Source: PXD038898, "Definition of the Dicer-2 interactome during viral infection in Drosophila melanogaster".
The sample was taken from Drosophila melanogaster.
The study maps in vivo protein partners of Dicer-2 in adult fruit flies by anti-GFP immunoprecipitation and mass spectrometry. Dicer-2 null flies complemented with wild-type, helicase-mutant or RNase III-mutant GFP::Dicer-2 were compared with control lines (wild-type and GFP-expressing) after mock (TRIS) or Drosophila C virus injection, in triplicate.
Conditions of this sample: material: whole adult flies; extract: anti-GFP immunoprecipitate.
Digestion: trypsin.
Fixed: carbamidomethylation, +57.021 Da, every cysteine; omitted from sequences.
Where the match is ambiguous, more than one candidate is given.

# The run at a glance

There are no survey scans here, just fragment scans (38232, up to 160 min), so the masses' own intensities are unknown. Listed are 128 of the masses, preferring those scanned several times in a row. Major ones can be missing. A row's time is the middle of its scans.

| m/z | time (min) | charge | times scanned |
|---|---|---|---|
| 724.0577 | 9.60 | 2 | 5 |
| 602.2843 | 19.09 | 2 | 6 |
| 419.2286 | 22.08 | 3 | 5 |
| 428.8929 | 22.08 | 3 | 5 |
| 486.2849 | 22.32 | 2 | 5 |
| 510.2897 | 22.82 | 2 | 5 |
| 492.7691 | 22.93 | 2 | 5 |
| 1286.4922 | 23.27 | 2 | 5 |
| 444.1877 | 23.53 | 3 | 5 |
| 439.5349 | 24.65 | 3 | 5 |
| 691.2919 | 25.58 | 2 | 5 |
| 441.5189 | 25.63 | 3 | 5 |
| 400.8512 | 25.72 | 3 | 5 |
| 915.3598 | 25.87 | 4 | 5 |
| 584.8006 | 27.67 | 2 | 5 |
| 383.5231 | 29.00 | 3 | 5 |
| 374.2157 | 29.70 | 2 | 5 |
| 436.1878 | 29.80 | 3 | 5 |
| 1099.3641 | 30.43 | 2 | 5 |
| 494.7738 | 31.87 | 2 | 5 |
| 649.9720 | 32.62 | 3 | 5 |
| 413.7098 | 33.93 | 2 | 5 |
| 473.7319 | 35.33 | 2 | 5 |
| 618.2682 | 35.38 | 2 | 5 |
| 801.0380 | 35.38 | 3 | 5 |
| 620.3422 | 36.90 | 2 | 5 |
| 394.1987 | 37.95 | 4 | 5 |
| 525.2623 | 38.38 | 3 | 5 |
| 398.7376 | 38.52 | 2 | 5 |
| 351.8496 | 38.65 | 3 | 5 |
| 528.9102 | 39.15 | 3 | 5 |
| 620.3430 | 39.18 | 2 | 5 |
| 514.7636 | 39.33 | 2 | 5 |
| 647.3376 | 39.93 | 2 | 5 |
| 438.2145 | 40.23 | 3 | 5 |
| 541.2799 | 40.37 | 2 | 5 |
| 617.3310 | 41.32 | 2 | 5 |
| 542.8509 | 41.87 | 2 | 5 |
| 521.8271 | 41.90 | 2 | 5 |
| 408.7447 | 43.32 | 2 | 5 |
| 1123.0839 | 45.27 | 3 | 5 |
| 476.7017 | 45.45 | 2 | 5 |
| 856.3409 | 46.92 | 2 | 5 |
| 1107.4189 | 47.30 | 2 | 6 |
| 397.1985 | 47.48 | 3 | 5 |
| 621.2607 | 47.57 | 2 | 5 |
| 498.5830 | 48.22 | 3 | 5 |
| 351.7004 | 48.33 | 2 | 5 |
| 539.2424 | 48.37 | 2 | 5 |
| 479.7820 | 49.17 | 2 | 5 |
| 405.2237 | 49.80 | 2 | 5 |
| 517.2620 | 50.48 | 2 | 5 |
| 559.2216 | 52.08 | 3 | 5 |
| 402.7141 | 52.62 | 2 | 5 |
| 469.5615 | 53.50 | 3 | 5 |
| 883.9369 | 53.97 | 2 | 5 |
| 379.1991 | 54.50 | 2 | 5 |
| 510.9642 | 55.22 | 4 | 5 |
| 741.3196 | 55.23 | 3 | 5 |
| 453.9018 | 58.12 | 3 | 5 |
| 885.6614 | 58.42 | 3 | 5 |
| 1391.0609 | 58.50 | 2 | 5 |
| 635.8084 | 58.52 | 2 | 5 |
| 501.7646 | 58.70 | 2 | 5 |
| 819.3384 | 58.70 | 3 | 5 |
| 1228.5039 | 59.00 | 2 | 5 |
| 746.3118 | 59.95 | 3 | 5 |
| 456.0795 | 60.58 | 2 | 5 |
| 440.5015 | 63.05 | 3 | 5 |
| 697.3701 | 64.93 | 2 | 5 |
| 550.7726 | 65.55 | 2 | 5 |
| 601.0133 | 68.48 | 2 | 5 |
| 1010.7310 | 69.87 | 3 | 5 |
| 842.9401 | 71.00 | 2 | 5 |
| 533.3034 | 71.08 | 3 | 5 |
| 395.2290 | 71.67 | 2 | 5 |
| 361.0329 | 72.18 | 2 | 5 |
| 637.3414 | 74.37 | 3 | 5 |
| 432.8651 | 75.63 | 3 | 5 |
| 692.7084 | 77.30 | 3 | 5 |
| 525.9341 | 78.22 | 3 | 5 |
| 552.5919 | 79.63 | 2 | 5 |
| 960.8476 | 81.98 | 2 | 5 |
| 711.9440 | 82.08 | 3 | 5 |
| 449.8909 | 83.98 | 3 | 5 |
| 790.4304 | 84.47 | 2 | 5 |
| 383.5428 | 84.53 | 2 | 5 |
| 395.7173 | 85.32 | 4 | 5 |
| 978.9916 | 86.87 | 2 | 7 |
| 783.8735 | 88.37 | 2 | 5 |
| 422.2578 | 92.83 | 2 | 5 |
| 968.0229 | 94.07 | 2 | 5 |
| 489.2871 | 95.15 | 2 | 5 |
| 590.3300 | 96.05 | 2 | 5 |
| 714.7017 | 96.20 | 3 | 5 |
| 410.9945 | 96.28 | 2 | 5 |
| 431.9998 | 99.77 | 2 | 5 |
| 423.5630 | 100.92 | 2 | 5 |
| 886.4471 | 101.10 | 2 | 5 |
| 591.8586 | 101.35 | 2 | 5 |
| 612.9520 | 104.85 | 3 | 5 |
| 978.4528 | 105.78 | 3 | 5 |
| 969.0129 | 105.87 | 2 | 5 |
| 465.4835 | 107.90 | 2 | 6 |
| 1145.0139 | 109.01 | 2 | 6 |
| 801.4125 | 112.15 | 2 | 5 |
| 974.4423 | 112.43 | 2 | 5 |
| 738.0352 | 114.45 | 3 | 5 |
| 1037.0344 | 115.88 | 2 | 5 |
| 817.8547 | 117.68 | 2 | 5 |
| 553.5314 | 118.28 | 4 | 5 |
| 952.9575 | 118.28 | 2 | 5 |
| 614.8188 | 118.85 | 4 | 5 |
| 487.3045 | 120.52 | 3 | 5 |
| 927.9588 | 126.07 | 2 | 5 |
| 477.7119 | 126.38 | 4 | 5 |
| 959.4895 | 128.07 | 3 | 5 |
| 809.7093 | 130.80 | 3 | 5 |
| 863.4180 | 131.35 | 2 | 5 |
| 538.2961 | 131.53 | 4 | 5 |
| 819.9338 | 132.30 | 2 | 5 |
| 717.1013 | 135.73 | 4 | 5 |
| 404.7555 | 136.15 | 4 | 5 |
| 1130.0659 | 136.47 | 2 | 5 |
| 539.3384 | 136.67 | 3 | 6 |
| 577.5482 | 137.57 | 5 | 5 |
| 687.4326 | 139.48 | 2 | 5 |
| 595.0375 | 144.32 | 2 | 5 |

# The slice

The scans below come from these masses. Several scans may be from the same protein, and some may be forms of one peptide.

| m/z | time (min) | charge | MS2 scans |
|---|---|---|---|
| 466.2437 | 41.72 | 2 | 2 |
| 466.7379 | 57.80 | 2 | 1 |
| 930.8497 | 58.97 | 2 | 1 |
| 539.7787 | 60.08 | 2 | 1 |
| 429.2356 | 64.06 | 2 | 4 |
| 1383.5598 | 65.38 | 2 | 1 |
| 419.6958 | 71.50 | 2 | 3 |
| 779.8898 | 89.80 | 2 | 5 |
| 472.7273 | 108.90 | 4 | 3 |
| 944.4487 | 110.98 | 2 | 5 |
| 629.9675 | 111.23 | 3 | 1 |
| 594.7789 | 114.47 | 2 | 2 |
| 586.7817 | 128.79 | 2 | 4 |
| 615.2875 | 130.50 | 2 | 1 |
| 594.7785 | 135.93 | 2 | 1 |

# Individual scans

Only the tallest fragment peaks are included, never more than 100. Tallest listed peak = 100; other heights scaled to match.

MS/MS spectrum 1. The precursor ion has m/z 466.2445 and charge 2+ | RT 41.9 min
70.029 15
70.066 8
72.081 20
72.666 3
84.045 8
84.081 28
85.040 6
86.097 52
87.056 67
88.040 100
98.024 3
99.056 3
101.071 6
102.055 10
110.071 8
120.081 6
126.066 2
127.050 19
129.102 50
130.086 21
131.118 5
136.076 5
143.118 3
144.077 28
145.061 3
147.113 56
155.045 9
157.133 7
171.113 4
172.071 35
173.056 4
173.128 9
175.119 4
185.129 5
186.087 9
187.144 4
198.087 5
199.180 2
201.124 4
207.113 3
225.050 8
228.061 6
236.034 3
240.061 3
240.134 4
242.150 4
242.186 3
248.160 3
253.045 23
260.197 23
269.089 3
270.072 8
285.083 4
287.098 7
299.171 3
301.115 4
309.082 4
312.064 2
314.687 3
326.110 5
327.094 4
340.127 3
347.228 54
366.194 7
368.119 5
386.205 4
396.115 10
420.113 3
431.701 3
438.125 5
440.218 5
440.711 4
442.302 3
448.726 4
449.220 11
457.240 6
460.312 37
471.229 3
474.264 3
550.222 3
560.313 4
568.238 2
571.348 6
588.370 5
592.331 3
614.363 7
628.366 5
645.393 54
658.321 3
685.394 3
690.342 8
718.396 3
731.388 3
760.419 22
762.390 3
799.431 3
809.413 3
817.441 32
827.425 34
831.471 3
Interpretation: NGDGQLSLK
Est. probability: 99%
Explained peaks: 84.045 = immonium Q-NH3, 84.081 = immonium K-NH3, 86.097 = immonium L/I, 87.056 = a1, 88.040 = immonium D, 101.071 = immonium Q, 129.102 = y1-H2O, 130.086 = y1-NH3, 144.077 = a2, 145.061 = int. GD-CO, 147.113 = y1, 155.045 = b2-NH3, 172.071 = b2, 173.056 = int. GD, 173.128 = int. LS-CO, 186.087 = int. GQ, 201.124 = int. LS, 242.150 = int. QL, 242.186 = y2-H2O, 260.197 = y2, 269.089 = b3-H2O, 270.072 = b3-NH3, 287.098 = b3, 299.171 = int. GQL, 301.115 = int. DGQ, 314.687 = y6-NH3++, 326.110 = b4-H2O, 327.094 = b4-NH3, 347.228 = y3, 386.205 = int. GQLS, 442.302 = y4-H2O, 457.240 = precursor-H2O++, 460.312 = y4, 568.238 = b6-NH3, 571.348 = y5-NH3, 588.370 = y5, 628.366 = y6-NH3, 645.393 = y6, 760.419 = y7, 799.431 = y8-H2O, 817.441 = y8

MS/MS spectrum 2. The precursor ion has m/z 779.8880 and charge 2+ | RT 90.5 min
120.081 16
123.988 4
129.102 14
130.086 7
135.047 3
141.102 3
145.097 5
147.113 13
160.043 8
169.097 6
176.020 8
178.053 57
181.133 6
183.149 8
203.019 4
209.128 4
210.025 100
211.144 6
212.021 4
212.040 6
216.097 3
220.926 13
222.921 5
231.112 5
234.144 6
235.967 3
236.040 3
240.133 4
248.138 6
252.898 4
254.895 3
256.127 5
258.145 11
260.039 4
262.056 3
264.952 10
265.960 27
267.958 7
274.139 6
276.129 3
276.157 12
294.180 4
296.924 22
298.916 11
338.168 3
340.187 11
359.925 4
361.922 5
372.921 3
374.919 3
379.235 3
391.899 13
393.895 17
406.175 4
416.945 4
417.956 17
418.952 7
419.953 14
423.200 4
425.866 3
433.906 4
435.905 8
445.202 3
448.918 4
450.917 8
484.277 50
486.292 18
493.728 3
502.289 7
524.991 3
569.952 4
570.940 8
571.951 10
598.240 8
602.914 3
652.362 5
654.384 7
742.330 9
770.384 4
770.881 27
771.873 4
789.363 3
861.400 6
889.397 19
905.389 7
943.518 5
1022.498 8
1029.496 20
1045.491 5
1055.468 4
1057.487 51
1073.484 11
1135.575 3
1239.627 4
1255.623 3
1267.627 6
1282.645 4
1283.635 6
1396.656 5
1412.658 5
Interpretation: no peptide assigned

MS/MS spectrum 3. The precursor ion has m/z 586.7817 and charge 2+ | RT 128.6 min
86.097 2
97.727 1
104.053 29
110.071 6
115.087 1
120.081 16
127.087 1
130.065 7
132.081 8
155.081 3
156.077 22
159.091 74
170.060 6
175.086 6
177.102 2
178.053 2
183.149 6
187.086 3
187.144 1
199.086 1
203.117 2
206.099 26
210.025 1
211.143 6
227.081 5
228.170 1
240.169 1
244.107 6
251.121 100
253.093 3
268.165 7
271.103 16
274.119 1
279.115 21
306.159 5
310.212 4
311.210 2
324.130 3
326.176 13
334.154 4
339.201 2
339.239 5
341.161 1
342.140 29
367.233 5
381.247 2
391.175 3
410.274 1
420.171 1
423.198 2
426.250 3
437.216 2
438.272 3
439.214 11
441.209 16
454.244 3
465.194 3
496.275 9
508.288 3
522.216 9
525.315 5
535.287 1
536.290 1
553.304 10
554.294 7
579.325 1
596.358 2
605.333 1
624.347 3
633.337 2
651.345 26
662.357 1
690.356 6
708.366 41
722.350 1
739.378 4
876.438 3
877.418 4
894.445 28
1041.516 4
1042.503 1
Interpretation: MFWGPLVADH
Est. probability: 99%
Explained peaks: 86.097 = immonium L/I, 104.053 = immonium M, 110.071 = immonium H, 120.081 = immonium F, 127.087 = int. GP-CO, 155.081 = int. GP, 156.077 = y1, 159.091 = immonium W, 183.149 = int. PL-CO, 211.143 = int. PL, 244.107 = int. WG, 251.121 = a2, 253.093 = y2-H2O, 268.165 = int. GPL, 271.103 = y2, 279.115 = b2, 306.159 = int. FW-CO, 310.212 = int. PLV, 324.130 = y3-H2O, 326.176 = y6++, 334.154 = int. FW, 341.161 = int. WGP, 342.140 = y3, 367.233 = int. GPLV, 381.247 = int. PLVA, 391.175 = int. FWG, 423.198 = y4-H2O, 441.209 = y4, 454.244 = int. WGPL, 465.194 = b3, 496.275 = int. PLVAD, 522.216 = b4, 554.294 = y5, 633.337 = y6-H2O, 651.345 = y6, 690.356 = y7-H2O, 708.366 = y7, 876.438 = y8-H2O, 894.445 = y8, 1041.516 = y9

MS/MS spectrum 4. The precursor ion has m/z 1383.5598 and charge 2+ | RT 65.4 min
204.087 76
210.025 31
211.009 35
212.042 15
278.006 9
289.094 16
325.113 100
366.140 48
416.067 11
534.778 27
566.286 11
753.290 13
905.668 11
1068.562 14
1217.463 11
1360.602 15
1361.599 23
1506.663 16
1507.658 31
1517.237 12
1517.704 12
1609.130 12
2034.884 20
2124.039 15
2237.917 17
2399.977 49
Interpretation: none found

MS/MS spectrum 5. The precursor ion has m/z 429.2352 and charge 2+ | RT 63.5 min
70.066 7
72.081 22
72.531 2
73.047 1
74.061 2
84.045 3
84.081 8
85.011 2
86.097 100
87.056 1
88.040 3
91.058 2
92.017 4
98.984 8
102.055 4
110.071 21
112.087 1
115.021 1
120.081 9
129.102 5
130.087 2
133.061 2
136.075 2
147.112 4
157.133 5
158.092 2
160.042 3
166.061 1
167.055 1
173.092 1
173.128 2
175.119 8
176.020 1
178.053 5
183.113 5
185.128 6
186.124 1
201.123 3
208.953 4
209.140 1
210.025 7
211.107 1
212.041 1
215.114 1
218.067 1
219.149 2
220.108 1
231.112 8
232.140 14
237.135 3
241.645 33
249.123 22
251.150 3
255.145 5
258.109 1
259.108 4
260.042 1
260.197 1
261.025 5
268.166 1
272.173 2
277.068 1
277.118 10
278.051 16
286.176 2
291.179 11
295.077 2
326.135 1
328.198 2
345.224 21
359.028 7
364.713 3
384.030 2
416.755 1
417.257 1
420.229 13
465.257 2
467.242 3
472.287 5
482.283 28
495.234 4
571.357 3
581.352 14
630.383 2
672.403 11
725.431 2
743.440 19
Interpretation: EFVHLGR
Est. probability: 99%
Explained peaks: 72.081 = immonium V, 84.045 = immonium E-H2O, 86.097 = immonium L/I, 102.055 = a1, 110.071 = immonium H, 112.087 = immonium R-NH3, 120.081 = immonium F, 158.092 = y1-NH3, 175.119 = y1, 209.140 = int. VH-CO, 215.114 = y2-NH3, 232.140 = y2, 237.135 = int. VH, 241.645 = y4++, 249.123 = a2, 251.150 = int. HL, 259.108 = b2-H2O, 277.118 = b2, 291.179 = y5++, 328.198 = y3-NH3, 345.224 = y3, 364.713 = y6++, 420.229 = precursor-H2O++, 465.257 = y4-NH3, 482.283 = y4, 495.234 = b4-H2O, 581.352 = y5

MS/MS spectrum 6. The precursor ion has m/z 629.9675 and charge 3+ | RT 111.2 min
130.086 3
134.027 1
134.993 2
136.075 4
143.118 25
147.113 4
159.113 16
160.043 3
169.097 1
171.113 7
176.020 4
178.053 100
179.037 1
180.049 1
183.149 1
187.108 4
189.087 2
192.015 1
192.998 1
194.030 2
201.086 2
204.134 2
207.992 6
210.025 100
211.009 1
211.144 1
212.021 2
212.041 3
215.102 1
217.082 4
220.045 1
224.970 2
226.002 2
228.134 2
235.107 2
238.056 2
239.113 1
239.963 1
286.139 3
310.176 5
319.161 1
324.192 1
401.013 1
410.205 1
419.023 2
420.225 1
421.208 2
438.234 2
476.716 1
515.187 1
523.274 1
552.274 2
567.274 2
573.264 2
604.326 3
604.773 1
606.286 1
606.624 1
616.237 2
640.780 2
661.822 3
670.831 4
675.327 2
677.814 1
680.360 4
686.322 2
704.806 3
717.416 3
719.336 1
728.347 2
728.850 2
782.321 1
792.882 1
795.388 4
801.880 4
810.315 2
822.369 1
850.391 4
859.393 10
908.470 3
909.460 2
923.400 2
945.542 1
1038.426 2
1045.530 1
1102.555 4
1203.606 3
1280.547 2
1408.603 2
Interpretation: AVDFDHTGHLDLEQYK
Est. probability: 99%
Explained peaks: 130.086 = y1-NH3, 136.075 = immonium Y, 143.118 = a2, 147.113 = y1, 171.113 = b2, 286.139 = b3, 310.176 = y2, 420.225 = y3-H2O, 421.208 = y3-NH3, 438.234 = y3, 515.187 = int. DFDH, 567.274 = y4, 573.264 = y14+++, 604.773 = b11++, 606.286 = y15+++, 606.624 = y15+++ isotope, 661.822 = y11-H2O++, 670.831 = y11++, 680.360 = y5, 719.336 = y12-H2O++, 728.347 = y12++, 728.850 = y12++ isotope, 792.882 = y13-H2O++, 795.388 = y6, 801.880 = y13++, 850.391 = y14-H2O++, 859.393 = y14++, 908.470 = y7, 1045.530 = y8, 1102.555 = y9, 1203.606 = y10

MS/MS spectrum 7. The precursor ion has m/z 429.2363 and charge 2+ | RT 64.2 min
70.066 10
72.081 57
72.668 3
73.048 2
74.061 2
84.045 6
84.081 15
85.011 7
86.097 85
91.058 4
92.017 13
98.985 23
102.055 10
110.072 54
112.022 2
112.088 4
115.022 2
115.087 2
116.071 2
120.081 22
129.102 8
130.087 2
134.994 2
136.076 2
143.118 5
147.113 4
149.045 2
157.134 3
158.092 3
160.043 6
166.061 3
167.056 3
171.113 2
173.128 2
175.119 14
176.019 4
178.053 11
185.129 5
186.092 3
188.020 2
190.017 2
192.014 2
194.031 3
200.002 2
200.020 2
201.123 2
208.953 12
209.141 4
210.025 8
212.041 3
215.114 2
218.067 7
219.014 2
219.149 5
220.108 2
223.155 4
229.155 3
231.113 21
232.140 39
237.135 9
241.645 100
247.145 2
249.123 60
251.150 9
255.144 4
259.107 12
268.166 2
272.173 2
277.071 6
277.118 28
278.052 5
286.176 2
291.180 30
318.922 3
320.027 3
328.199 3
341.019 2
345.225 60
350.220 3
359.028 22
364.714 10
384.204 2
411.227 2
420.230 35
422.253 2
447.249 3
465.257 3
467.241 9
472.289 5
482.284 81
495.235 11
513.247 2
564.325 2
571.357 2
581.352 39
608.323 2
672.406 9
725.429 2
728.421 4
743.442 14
Same precursor as scan 5. Recurring here: that scan's y1, y2, y3, y4, y4++, y5, y5++ and y6++.
Interpretation: EFVHLGR
Est. probability: 99%
Explained peaks: 72.081 = immonium V, 84.045 = immonium E-H2O, 86.097 = immonium L/I, 102.055 = a1, 110.072 = immonium H, 112.088 = immonium R-NH3, 120.081 = immonium F, 143.118 = int. LG-CO, 158.092 = y1-NH3, 171.113 = int. LG, 175.119 = y1, 209.141 = int. VH-CO, 215.114 = y2-NH3, 219.149 = int. FV-CO, 223.155 = int. HL-CO, 232.140 = y2, 237.135 = int. VH, 241.645 = y4++, 247.145 = int. FV, 249.123 = a2, 251.150 = int. HL, 259.107 = b2-H2O, 277.118 = b2, 291.180 = y5++, 328.199 = y3-NH3, 345.225 = y3, 350.220 = int. VHL, 364.714 = y6++, 384.204 = int. FVH, 420.230 = precursor-H2O++, 465.257 = y4-NH3, 482.284 = y4, 495.235 = b4-H2O, 513.247 = b4, 564.325 = y5-NH3, 581.352 = y5, 608.323 = b5-H2O, 728.421 = y6

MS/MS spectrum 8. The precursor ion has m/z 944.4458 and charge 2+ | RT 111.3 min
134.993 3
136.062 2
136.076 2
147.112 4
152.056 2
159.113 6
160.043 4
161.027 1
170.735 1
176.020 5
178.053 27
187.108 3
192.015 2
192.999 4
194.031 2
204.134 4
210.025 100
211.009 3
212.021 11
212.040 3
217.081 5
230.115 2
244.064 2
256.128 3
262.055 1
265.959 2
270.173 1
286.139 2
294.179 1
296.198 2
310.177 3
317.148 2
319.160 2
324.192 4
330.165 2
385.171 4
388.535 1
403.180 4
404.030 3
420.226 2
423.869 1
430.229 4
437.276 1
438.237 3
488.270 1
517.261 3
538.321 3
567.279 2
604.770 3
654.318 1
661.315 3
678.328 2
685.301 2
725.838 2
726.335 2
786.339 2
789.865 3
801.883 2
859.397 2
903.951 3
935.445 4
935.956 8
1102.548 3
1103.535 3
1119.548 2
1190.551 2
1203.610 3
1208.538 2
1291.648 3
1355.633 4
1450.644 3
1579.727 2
The same neutral mass as scan 6, in a different charge state and at about the same time. Recurring here: that scan's y1, y2, y3, y4, y9, y10, y13++ and y14++.
Interpretation: AVDFDHTGHLDLEQYK
Est. probability: 90%
Explained peaks: 136.076 = immonium Y, 147.112 = y1, 286.139 = b3, 310.177 = y2, 420.226 = y3-H2O, 438.237 = y3, 567.279 = y4, 604.770 = b11++, 661.315 = b12++, 685.301 = b6, 725.838 = b13++, 726.335 = b13++ isotope, 786.339 = b7, 789.865 = b14++, 801.883 = y13++, 859.397 = y14++, 935.445 = precursor-H2O++, 1102.548 = y9, 1203.610 = y10, 1208.538 = b11, 1450.644 = b13

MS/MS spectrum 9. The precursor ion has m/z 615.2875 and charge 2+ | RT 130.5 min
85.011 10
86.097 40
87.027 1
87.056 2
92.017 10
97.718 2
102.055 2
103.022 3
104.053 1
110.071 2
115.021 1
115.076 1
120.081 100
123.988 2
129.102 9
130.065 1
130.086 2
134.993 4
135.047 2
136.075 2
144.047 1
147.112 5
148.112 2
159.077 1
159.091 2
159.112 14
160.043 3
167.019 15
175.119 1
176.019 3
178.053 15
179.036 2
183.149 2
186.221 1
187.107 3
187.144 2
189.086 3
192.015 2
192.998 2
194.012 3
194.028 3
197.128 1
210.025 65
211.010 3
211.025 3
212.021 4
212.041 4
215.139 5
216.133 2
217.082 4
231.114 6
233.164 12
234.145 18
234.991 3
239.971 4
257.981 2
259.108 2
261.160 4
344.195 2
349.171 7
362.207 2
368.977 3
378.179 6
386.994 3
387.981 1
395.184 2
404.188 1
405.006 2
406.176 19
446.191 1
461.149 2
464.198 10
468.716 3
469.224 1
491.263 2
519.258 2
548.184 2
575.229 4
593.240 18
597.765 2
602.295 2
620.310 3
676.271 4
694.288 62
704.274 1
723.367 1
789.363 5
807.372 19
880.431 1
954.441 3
Interpretation: QFFLTEDDSK
Est. probability: 99%
Explained peaks: 86.097 = immonium L/I, 102.055 = immonium E, 120.081 = immonium F, 129.102 = y1-H2O, 130.086 = y1-NH3, 147.112 = y1, 187.144 = int. LT-CO, 197.128 = int. LT-H2O, 215.139 = int. LT, 216.133 = y2-H2O, 233.164 = int. FL-CO, 234.145 = y2, 259.108 = b2-NH3, 261.160 = int. FL, 344.195 = int. FLT-H2O, 349.171 = y3, 362.207 = int. FLT, 395.184 = y7-H2O++, 404.188 = y7++, 406.176 = b3-NH3, 446.191 = y4-H2O, 461.149 = int. TEDD, 464.198 = y4, 468.716 = y8-H2O++, 519.258 = b4-NH3, 575.229 = y5-H2O, 593.240 = y5, 620.310 = b5-NH3, 676.271 = y6-H2O, 694.288 = y6, 789.363 = y7-H2O, 807.372 = y7, 954.441 = y8

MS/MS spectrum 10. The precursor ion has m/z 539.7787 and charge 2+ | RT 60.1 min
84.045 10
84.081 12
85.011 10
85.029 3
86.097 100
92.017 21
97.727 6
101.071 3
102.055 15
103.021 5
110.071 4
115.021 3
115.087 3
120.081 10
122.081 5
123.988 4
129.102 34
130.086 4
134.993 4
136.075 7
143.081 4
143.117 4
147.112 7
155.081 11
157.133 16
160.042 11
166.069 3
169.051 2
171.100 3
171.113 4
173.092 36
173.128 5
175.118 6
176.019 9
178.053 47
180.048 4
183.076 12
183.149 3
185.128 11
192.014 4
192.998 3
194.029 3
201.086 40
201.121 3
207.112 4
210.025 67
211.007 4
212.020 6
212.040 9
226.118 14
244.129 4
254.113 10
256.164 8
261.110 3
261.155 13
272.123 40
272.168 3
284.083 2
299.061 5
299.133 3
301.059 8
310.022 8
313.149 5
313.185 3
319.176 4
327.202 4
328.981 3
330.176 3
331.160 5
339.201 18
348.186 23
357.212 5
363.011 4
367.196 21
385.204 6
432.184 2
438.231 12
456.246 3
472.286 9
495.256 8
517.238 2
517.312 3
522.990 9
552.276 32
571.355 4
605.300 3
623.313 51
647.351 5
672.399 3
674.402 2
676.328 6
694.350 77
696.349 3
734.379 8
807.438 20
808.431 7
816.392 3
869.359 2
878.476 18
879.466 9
Interpretation: EAALAAGFSNK
Est. probability: 99%
Explained peaks: 84.045 = immonium E-H2O, 84.081 = immonium K-NH3, 86.097 = immonium L/I, 102.055 = a1, 115.087 = int. AA-CO, 120.081 = immonium F, 129.102 = y1-H2O, 130.086 = y1-NH3, 143.081 = int. AA, 147.112 = y1, 157.133 = int. AL-CO, 173.092 = a2, 183.076 = b2-H2O, 185.128 = int. AL, 201.086 = b2, 244.129 = a3, 254.113 = b3-H2O, 256.164 = int. AAL, 261.155 = y2, 272.123 = b3, 313.185 = int. LAAG, 327.202 = int. AALA, 330.176 = y3-H2O, 331.160 = y3-NH3, 348.186 = y3, 357.212 = a4, 367.196 = b4-H2O, 385.204 = b4, 438.231 = b5-H2O, 456.246 = b5, 495.256 = y4, 552.276 = y5, 605.300 = y6-H2O, 623.313 = y6, 694.350 = y7, 807.438 = y8, 878.476 = y9

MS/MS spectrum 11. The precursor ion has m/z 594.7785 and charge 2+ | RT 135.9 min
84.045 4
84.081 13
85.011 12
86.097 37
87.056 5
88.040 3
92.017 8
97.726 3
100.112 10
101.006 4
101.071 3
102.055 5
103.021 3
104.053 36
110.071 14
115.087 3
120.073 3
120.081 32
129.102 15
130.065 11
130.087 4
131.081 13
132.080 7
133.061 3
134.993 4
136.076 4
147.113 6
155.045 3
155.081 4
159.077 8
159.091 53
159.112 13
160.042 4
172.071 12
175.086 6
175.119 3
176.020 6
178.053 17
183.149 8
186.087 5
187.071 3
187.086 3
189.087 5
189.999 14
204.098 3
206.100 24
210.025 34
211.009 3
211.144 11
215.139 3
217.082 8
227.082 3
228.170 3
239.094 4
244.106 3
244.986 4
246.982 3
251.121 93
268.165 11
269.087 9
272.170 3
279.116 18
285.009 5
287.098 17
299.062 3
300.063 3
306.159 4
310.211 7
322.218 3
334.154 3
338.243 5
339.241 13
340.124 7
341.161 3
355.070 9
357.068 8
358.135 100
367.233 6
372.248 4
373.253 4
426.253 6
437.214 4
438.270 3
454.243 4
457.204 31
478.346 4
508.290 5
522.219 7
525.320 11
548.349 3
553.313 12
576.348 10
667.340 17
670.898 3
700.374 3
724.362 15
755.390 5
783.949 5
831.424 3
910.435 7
Relative to scan 3, the neutral mass is about 15.99 Da heavier. Recurring here: scan 3's b2 and b4. Moved by the same mass: scan 3's y1 to 172.071, y2 to 287.098, y3 to 358.135, y4 to 457.204, y6 to 667.340.
Interpretation: MFWGPLVADH[Oxidation]
Est. probability: 90%
Explained peaks: 86.097 = immonium L/I, 88.040 = immonium D, 104.053 = immonium M, 110.071 = immonium H, 120.081 = immonium F, 155.081 = int. GP, 159.077 = int. AD-CO, 159.091 = immonium W, 172.071 = y1, 183.149 = int. PL-CO, 187.071 = int. AD, 211.144 = int. PL, 244.106 = int. WG, 251.121 = a2, 268.165 = int. GPL, 269.087 = y2-H2O, 279.116 = b2, 287.098 = y2, 306.159 = int. FW-CO, 310.211 = int. PLV, 334.154 = int. FW, 340.124 = y3-H2O, 341.161 = int. WGP, 358.135 = y3, 367.233 = int. GPLV, 454.243 = int. WGPL, 457.204 = y4, 522.219 = b4, 667.340 = y6, 724.362 = y7, 831.424 = b7, 910.435 = y8

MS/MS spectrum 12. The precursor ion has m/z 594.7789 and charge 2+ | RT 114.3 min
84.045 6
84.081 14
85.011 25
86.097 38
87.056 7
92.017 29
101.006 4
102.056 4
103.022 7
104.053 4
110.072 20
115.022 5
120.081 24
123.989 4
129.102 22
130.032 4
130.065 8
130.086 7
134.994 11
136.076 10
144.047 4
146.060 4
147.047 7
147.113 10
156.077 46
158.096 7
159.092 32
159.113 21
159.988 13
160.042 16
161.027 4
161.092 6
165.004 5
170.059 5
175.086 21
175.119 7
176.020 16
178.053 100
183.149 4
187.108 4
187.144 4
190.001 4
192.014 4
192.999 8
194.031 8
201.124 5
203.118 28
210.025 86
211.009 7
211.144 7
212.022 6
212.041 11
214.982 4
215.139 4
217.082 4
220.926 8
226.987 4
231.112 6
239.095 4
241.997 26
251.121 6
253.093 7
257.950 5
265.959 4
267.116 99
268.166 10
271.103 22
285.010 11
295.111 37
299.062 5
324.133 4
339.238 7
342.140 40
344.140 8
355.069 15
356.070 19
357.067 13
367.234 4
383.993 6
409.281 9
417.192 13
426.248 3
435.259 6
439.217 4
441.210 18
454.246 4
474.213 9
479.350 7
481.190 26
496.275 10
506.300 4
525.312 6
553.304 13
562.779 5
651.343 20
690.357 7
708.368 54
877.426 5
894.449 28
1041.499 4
Against scan 3, this peptide measures about 15.99 Da heavier. The peaks in common include scan 3's y1, y2, y3, y4, y6, y7 and y8. Moved by the same mass: scan 3's b2 to 295.111, b3 to 481.190.
Interpretation: M[Oxidation]FWGPLVADH
Est. probability: 99%
Explained peaks: 86.097 = immonium L/I, 104.053 = immonium M, 110.072 = immonium H, 120.081 = immonium F, 156.077 = y1, 159.092 = immonium W, 231.112 = b2-CH4SO, 253.093 = y2-H2O, 267.116 = a2, 268.166 = int. GPL, 271.103 = y2, 295.111 = b2, 324.133 = y3-H2O, 342.140 = y3, 367.234 = int. GPLV, 417.192 = b3-CH4SO, 441.210 = y4, 454.246 = int. WGPL, 474.213 = b4-CH4SO, 481.190 = b3, 496.275 = int. PLVAD, 562.779 = precursor-CH4SO++, 651.343 = y6, 690.357 = y7-H2O, 708.368 = y7, 894.449 = y8

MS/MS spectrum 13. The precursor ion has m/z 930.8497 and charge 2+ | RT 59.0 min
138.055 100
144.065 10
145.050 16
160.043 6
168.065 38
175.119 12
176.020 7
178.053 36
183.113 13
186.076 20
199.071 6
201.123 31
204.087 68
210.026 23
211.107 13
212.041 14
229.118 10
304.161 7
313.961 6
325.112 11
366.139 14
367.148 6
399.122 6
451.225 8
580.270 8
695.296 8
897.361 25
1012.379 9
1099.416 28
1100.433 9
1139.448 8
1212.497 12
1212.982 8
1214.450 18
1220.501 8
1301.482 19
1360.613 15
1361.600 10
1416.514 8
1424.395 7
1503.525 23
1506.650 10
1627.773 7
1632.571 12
Interpretation: EVESDSDSDSDDEFER
Est. probability: 99%
Explained peaks: 175.119 = y1, 201.123 = a2, 211.107 = b2-H2O, 229.118 = b2, 304.161 = y2, 451.225 = y3, 580.270 = y4, 695.296 = y5, 897.361 = y7, 1012.379 = y8, 1099.416 = y9, 1214.450 = y10, 1301.482 = y11, 1416.514 = y12, 1503.525 = y13, 1632.571 = y14

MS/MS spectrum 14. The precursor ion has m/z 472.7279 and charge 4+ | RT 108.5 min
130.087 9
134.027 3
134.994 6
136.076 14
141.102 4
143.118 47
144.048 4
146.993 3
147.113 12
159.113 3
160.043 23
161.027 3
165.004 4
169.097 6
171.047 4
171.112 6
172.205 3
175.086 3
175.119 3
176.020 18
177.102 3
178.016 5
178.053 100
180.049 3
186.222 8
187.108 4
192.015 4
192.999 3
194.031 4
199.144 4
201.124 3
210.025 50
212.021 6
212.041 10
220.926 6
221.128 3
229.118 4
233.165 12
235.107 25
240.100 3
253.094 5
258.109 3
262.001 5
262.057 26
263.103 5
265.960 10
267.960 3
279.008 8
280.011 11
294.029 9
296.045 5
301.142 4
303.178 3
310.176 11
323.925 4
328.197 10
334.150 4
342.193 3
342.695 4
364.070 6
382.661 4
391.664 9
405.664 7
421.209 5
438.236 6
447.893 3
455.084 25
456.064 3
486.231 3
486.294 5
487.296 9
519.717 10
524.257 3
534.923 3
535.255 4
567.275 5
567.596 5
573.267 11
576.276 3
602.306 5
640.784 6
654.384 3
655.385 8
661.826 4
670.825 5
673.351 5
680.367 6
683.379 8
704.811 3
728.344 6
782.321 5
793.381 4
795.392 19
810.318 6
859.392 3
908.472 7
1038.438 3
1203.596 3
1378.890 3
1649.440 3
Same neutral mass as scan 6, in a different charge state, but 3 min earlier. Shared peaks include scan 6's y5, y6, y7, y10, y11++, y12++, y14++ and y14+++.
Interpretation: AVDFDHTGHLDLEQYK
Est. probability: 99%
Explained peaks: 130.087 = y1-NH3, 136.076 = immonium Y, 143.118 = a2, 147.113 = y1, 171.112 = b2, 310.176 = y2, 334.150 = b6-H2O++, 421.209 = y3-NH3, 438.236 = y3, 534.923 = y13+++, 535.255 = y13+++ isotope, 567.275 = y4, 573.267 = y14+++, 602.306 = y10++, 661.826 = y11-H2O++, 670.825 = y11++, 680.367 = y5, 728.344 = y12++, 793.381 = y13-NH3++, 795.392 = y6, 859.392 = y14++, 908.472 = y7, 1203.596 = y10

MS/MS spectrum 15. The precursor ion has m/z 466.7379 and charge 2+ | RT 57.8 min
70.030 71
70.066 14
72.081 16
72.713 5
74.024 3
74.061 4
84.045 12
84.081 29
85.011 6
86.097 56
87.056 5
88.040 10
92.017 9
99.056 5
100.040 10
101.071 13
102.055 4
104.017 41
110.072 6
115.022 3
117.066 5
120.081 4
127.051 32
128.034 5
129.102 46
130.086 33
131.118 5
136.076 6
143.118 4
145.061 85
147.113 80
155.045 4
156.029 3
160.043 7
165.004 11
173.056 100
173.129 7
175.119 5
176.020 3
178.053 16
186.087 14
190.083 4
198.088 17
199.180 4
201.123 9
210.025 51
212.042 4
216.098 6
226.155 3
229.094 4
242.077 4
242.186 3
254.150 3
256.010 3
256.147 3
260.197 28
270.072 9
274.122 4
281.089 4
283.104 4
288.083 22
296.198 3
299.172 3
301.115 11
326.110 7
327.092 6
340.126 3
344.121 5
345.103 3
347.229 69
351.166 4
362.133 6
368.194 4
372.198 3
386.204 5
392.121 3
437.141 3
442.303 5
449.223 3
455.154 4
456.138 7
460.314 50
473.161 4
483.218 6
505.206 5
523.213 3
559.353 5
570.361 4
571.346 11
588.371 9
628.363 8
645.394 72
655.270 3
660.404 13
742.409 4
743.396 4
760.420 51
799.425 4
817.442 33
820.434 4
Compared with scan 1, this peptide measures about 0.99 Da heavier. Recurring here: that scan's y1, y2, y3, y4, y5, y6, y7 and y8. Shifted by that mass: that scan's b2 to 173.056, b3 to 288.083.
Interpretation: N[Deamidated]GDGQLSLK
Est. probability: 99%
Explained peaks: 84.045 = immonium Q-NH3, 84.081 = immonium K-NH3, 86.097 = immonium L/I, 88.040 = a1, 101.071 = immonium Q, 129.102 = y1-H2O, 130.086 = y1-NH3, 145.061 = a2, 147.113 = y1, 155.045 = b2-H2O, 156.029 = b2-NH3, 173.056 = b2, 173.129 = int. LS-CO, 186.087 = int. GQ, 201.123 = int. LS, 242.186 = y2-H2O, 260.197 = y2, 270.072 = b3-H2O, 288.083 = b3, 299.172 = int. GQL, 301.115 = int. DGQ, 327.092 = b4-H2O, 345.103 = b4, 347.229 = y3, 372.198 = y7-NH3++, 386.204 = int. GQLS, 442.303 = y4-H2O, 455.154 = b5-H2O, 456.138 = b5-NH3, 460.314 = y4, 473.161 = b5, 570.361 = y5-H2O, 571.346 = y5-NH3, 588.371 = y5, 628.363 = y6-NH3, 645.394 = y6, 655.270 = b7-H2O, 742.409 = y7-H2O, 743.396 = y7-NH3, 760.420 = y7, 799.425 = y8-H2O, 817.442 = y8

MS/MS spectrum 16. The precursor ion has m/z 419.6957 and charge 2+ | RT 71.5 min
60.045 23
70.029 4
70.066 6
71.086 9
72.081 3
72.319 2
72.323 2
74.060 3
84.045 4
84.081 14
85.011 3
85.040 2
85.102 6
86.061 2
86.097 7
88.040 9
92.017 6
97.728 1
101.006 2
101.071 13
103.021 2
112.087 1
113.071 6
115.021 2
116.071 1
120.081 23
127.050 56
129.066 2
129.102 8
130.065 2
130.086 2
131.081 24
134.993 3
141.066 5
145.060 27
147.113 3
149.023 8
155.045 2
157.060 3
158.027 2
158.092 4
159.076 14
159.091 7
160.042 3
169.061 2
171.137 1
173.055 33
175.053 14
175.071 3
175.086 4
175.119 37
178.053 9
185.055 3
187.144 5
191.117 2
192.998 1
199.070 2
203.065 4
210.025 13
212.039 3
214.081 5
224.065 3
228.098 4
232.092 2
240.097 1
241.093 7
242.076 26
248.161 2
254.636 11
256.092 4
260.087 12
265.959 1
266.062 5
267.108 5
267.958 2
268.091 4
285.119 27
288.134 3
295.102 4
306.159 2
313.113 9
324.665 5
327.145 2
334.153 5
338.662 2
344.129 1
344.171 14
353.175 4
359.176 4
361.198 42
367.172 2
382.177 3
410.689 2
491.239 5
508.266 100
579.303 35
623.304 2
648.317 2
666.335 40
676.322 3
Interpretation: GDSAFWR
Est. probability: 98%
Explained peaks: 60.045 = immonium S, 88.040 = immonium D, 112.087 = immonium R-NH3, 120.081 = immonium F, 131.081 = int. SA-CO, 141.066 = int. SA-H2O, 145.060 = a2, 155.045 = b2-H2O, 158.092 = y1-NH3, 159.076 = int. SA, 159.091 = immonium W, 173.055 = b2, 175.071 = int. DS-CO, 175.119 = y1, 185.055 = int. DS-H2O, 203.065 = int. DS, 232.092 = a3, 242.076 = b3-H2O, 260.087 = b3, 306.159 = int. FW-CO, 313.113 = b4-H2O, 324.665 = y5-H2O++, 334.153 = int. FW, 344.171 = y2-NH3, 361.198 = y2, 382.177 = y6-H2O++, 410.689 = precursor-H2O++, 491.239 = y3-NH3, 508.266 = y3, 579.303 = y4, 666.335 = y5

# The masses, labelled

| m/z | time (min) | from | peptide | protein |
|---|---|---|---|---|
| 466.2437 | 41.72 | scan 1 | NGDGQLSLK | CBP |
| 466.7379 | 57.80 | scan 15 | N[Deamidated]GDGQLSLK | CBP |
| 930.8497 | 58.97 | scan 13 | EVESDSDSDSDDEFER | CBP |
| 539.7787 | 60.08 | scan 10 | EAALAAGFSNK | Mtpbeta |
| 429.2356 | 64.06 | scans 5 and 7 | EFVHLGR | CBP |
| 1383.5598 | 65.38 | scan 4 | unlabelled | - |
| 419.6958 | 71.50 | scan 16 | GDSAFWR | CBP |
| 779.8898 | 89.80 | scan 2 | unlabelled | - |
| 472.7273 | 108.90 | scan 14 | AVDFDHTGHLDLEQYK | CBP |
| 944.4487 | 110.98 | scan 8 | AVDFDHTGHLDLEQYK | CBP |
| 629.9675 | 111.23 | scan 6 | AVDFDHTGHLDLEQYK | CBP |
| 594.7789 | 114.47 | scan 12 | M[Oxidation]FWGPLVADH | CBP |
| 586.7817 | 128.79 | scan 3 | MFWGPLVADH | CBP |
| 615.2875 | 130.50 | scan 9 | QFFLTEDDSK | CBP |
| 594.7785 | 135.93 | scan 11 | MFWGPLVADH[Oxidation] | CBP |

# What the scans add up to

- Scans 1, 3, 5, 6, 7, 8, 9, 11, 12, 13, 14, 15 and 16: 7 peptides of Sarcoplasmic calcium-binding protein, isoform C (CBP, M9PHB8). These scans cover residues 91-106, 119-125, 222-237, 260-285 and 289-298 of its 551 residues.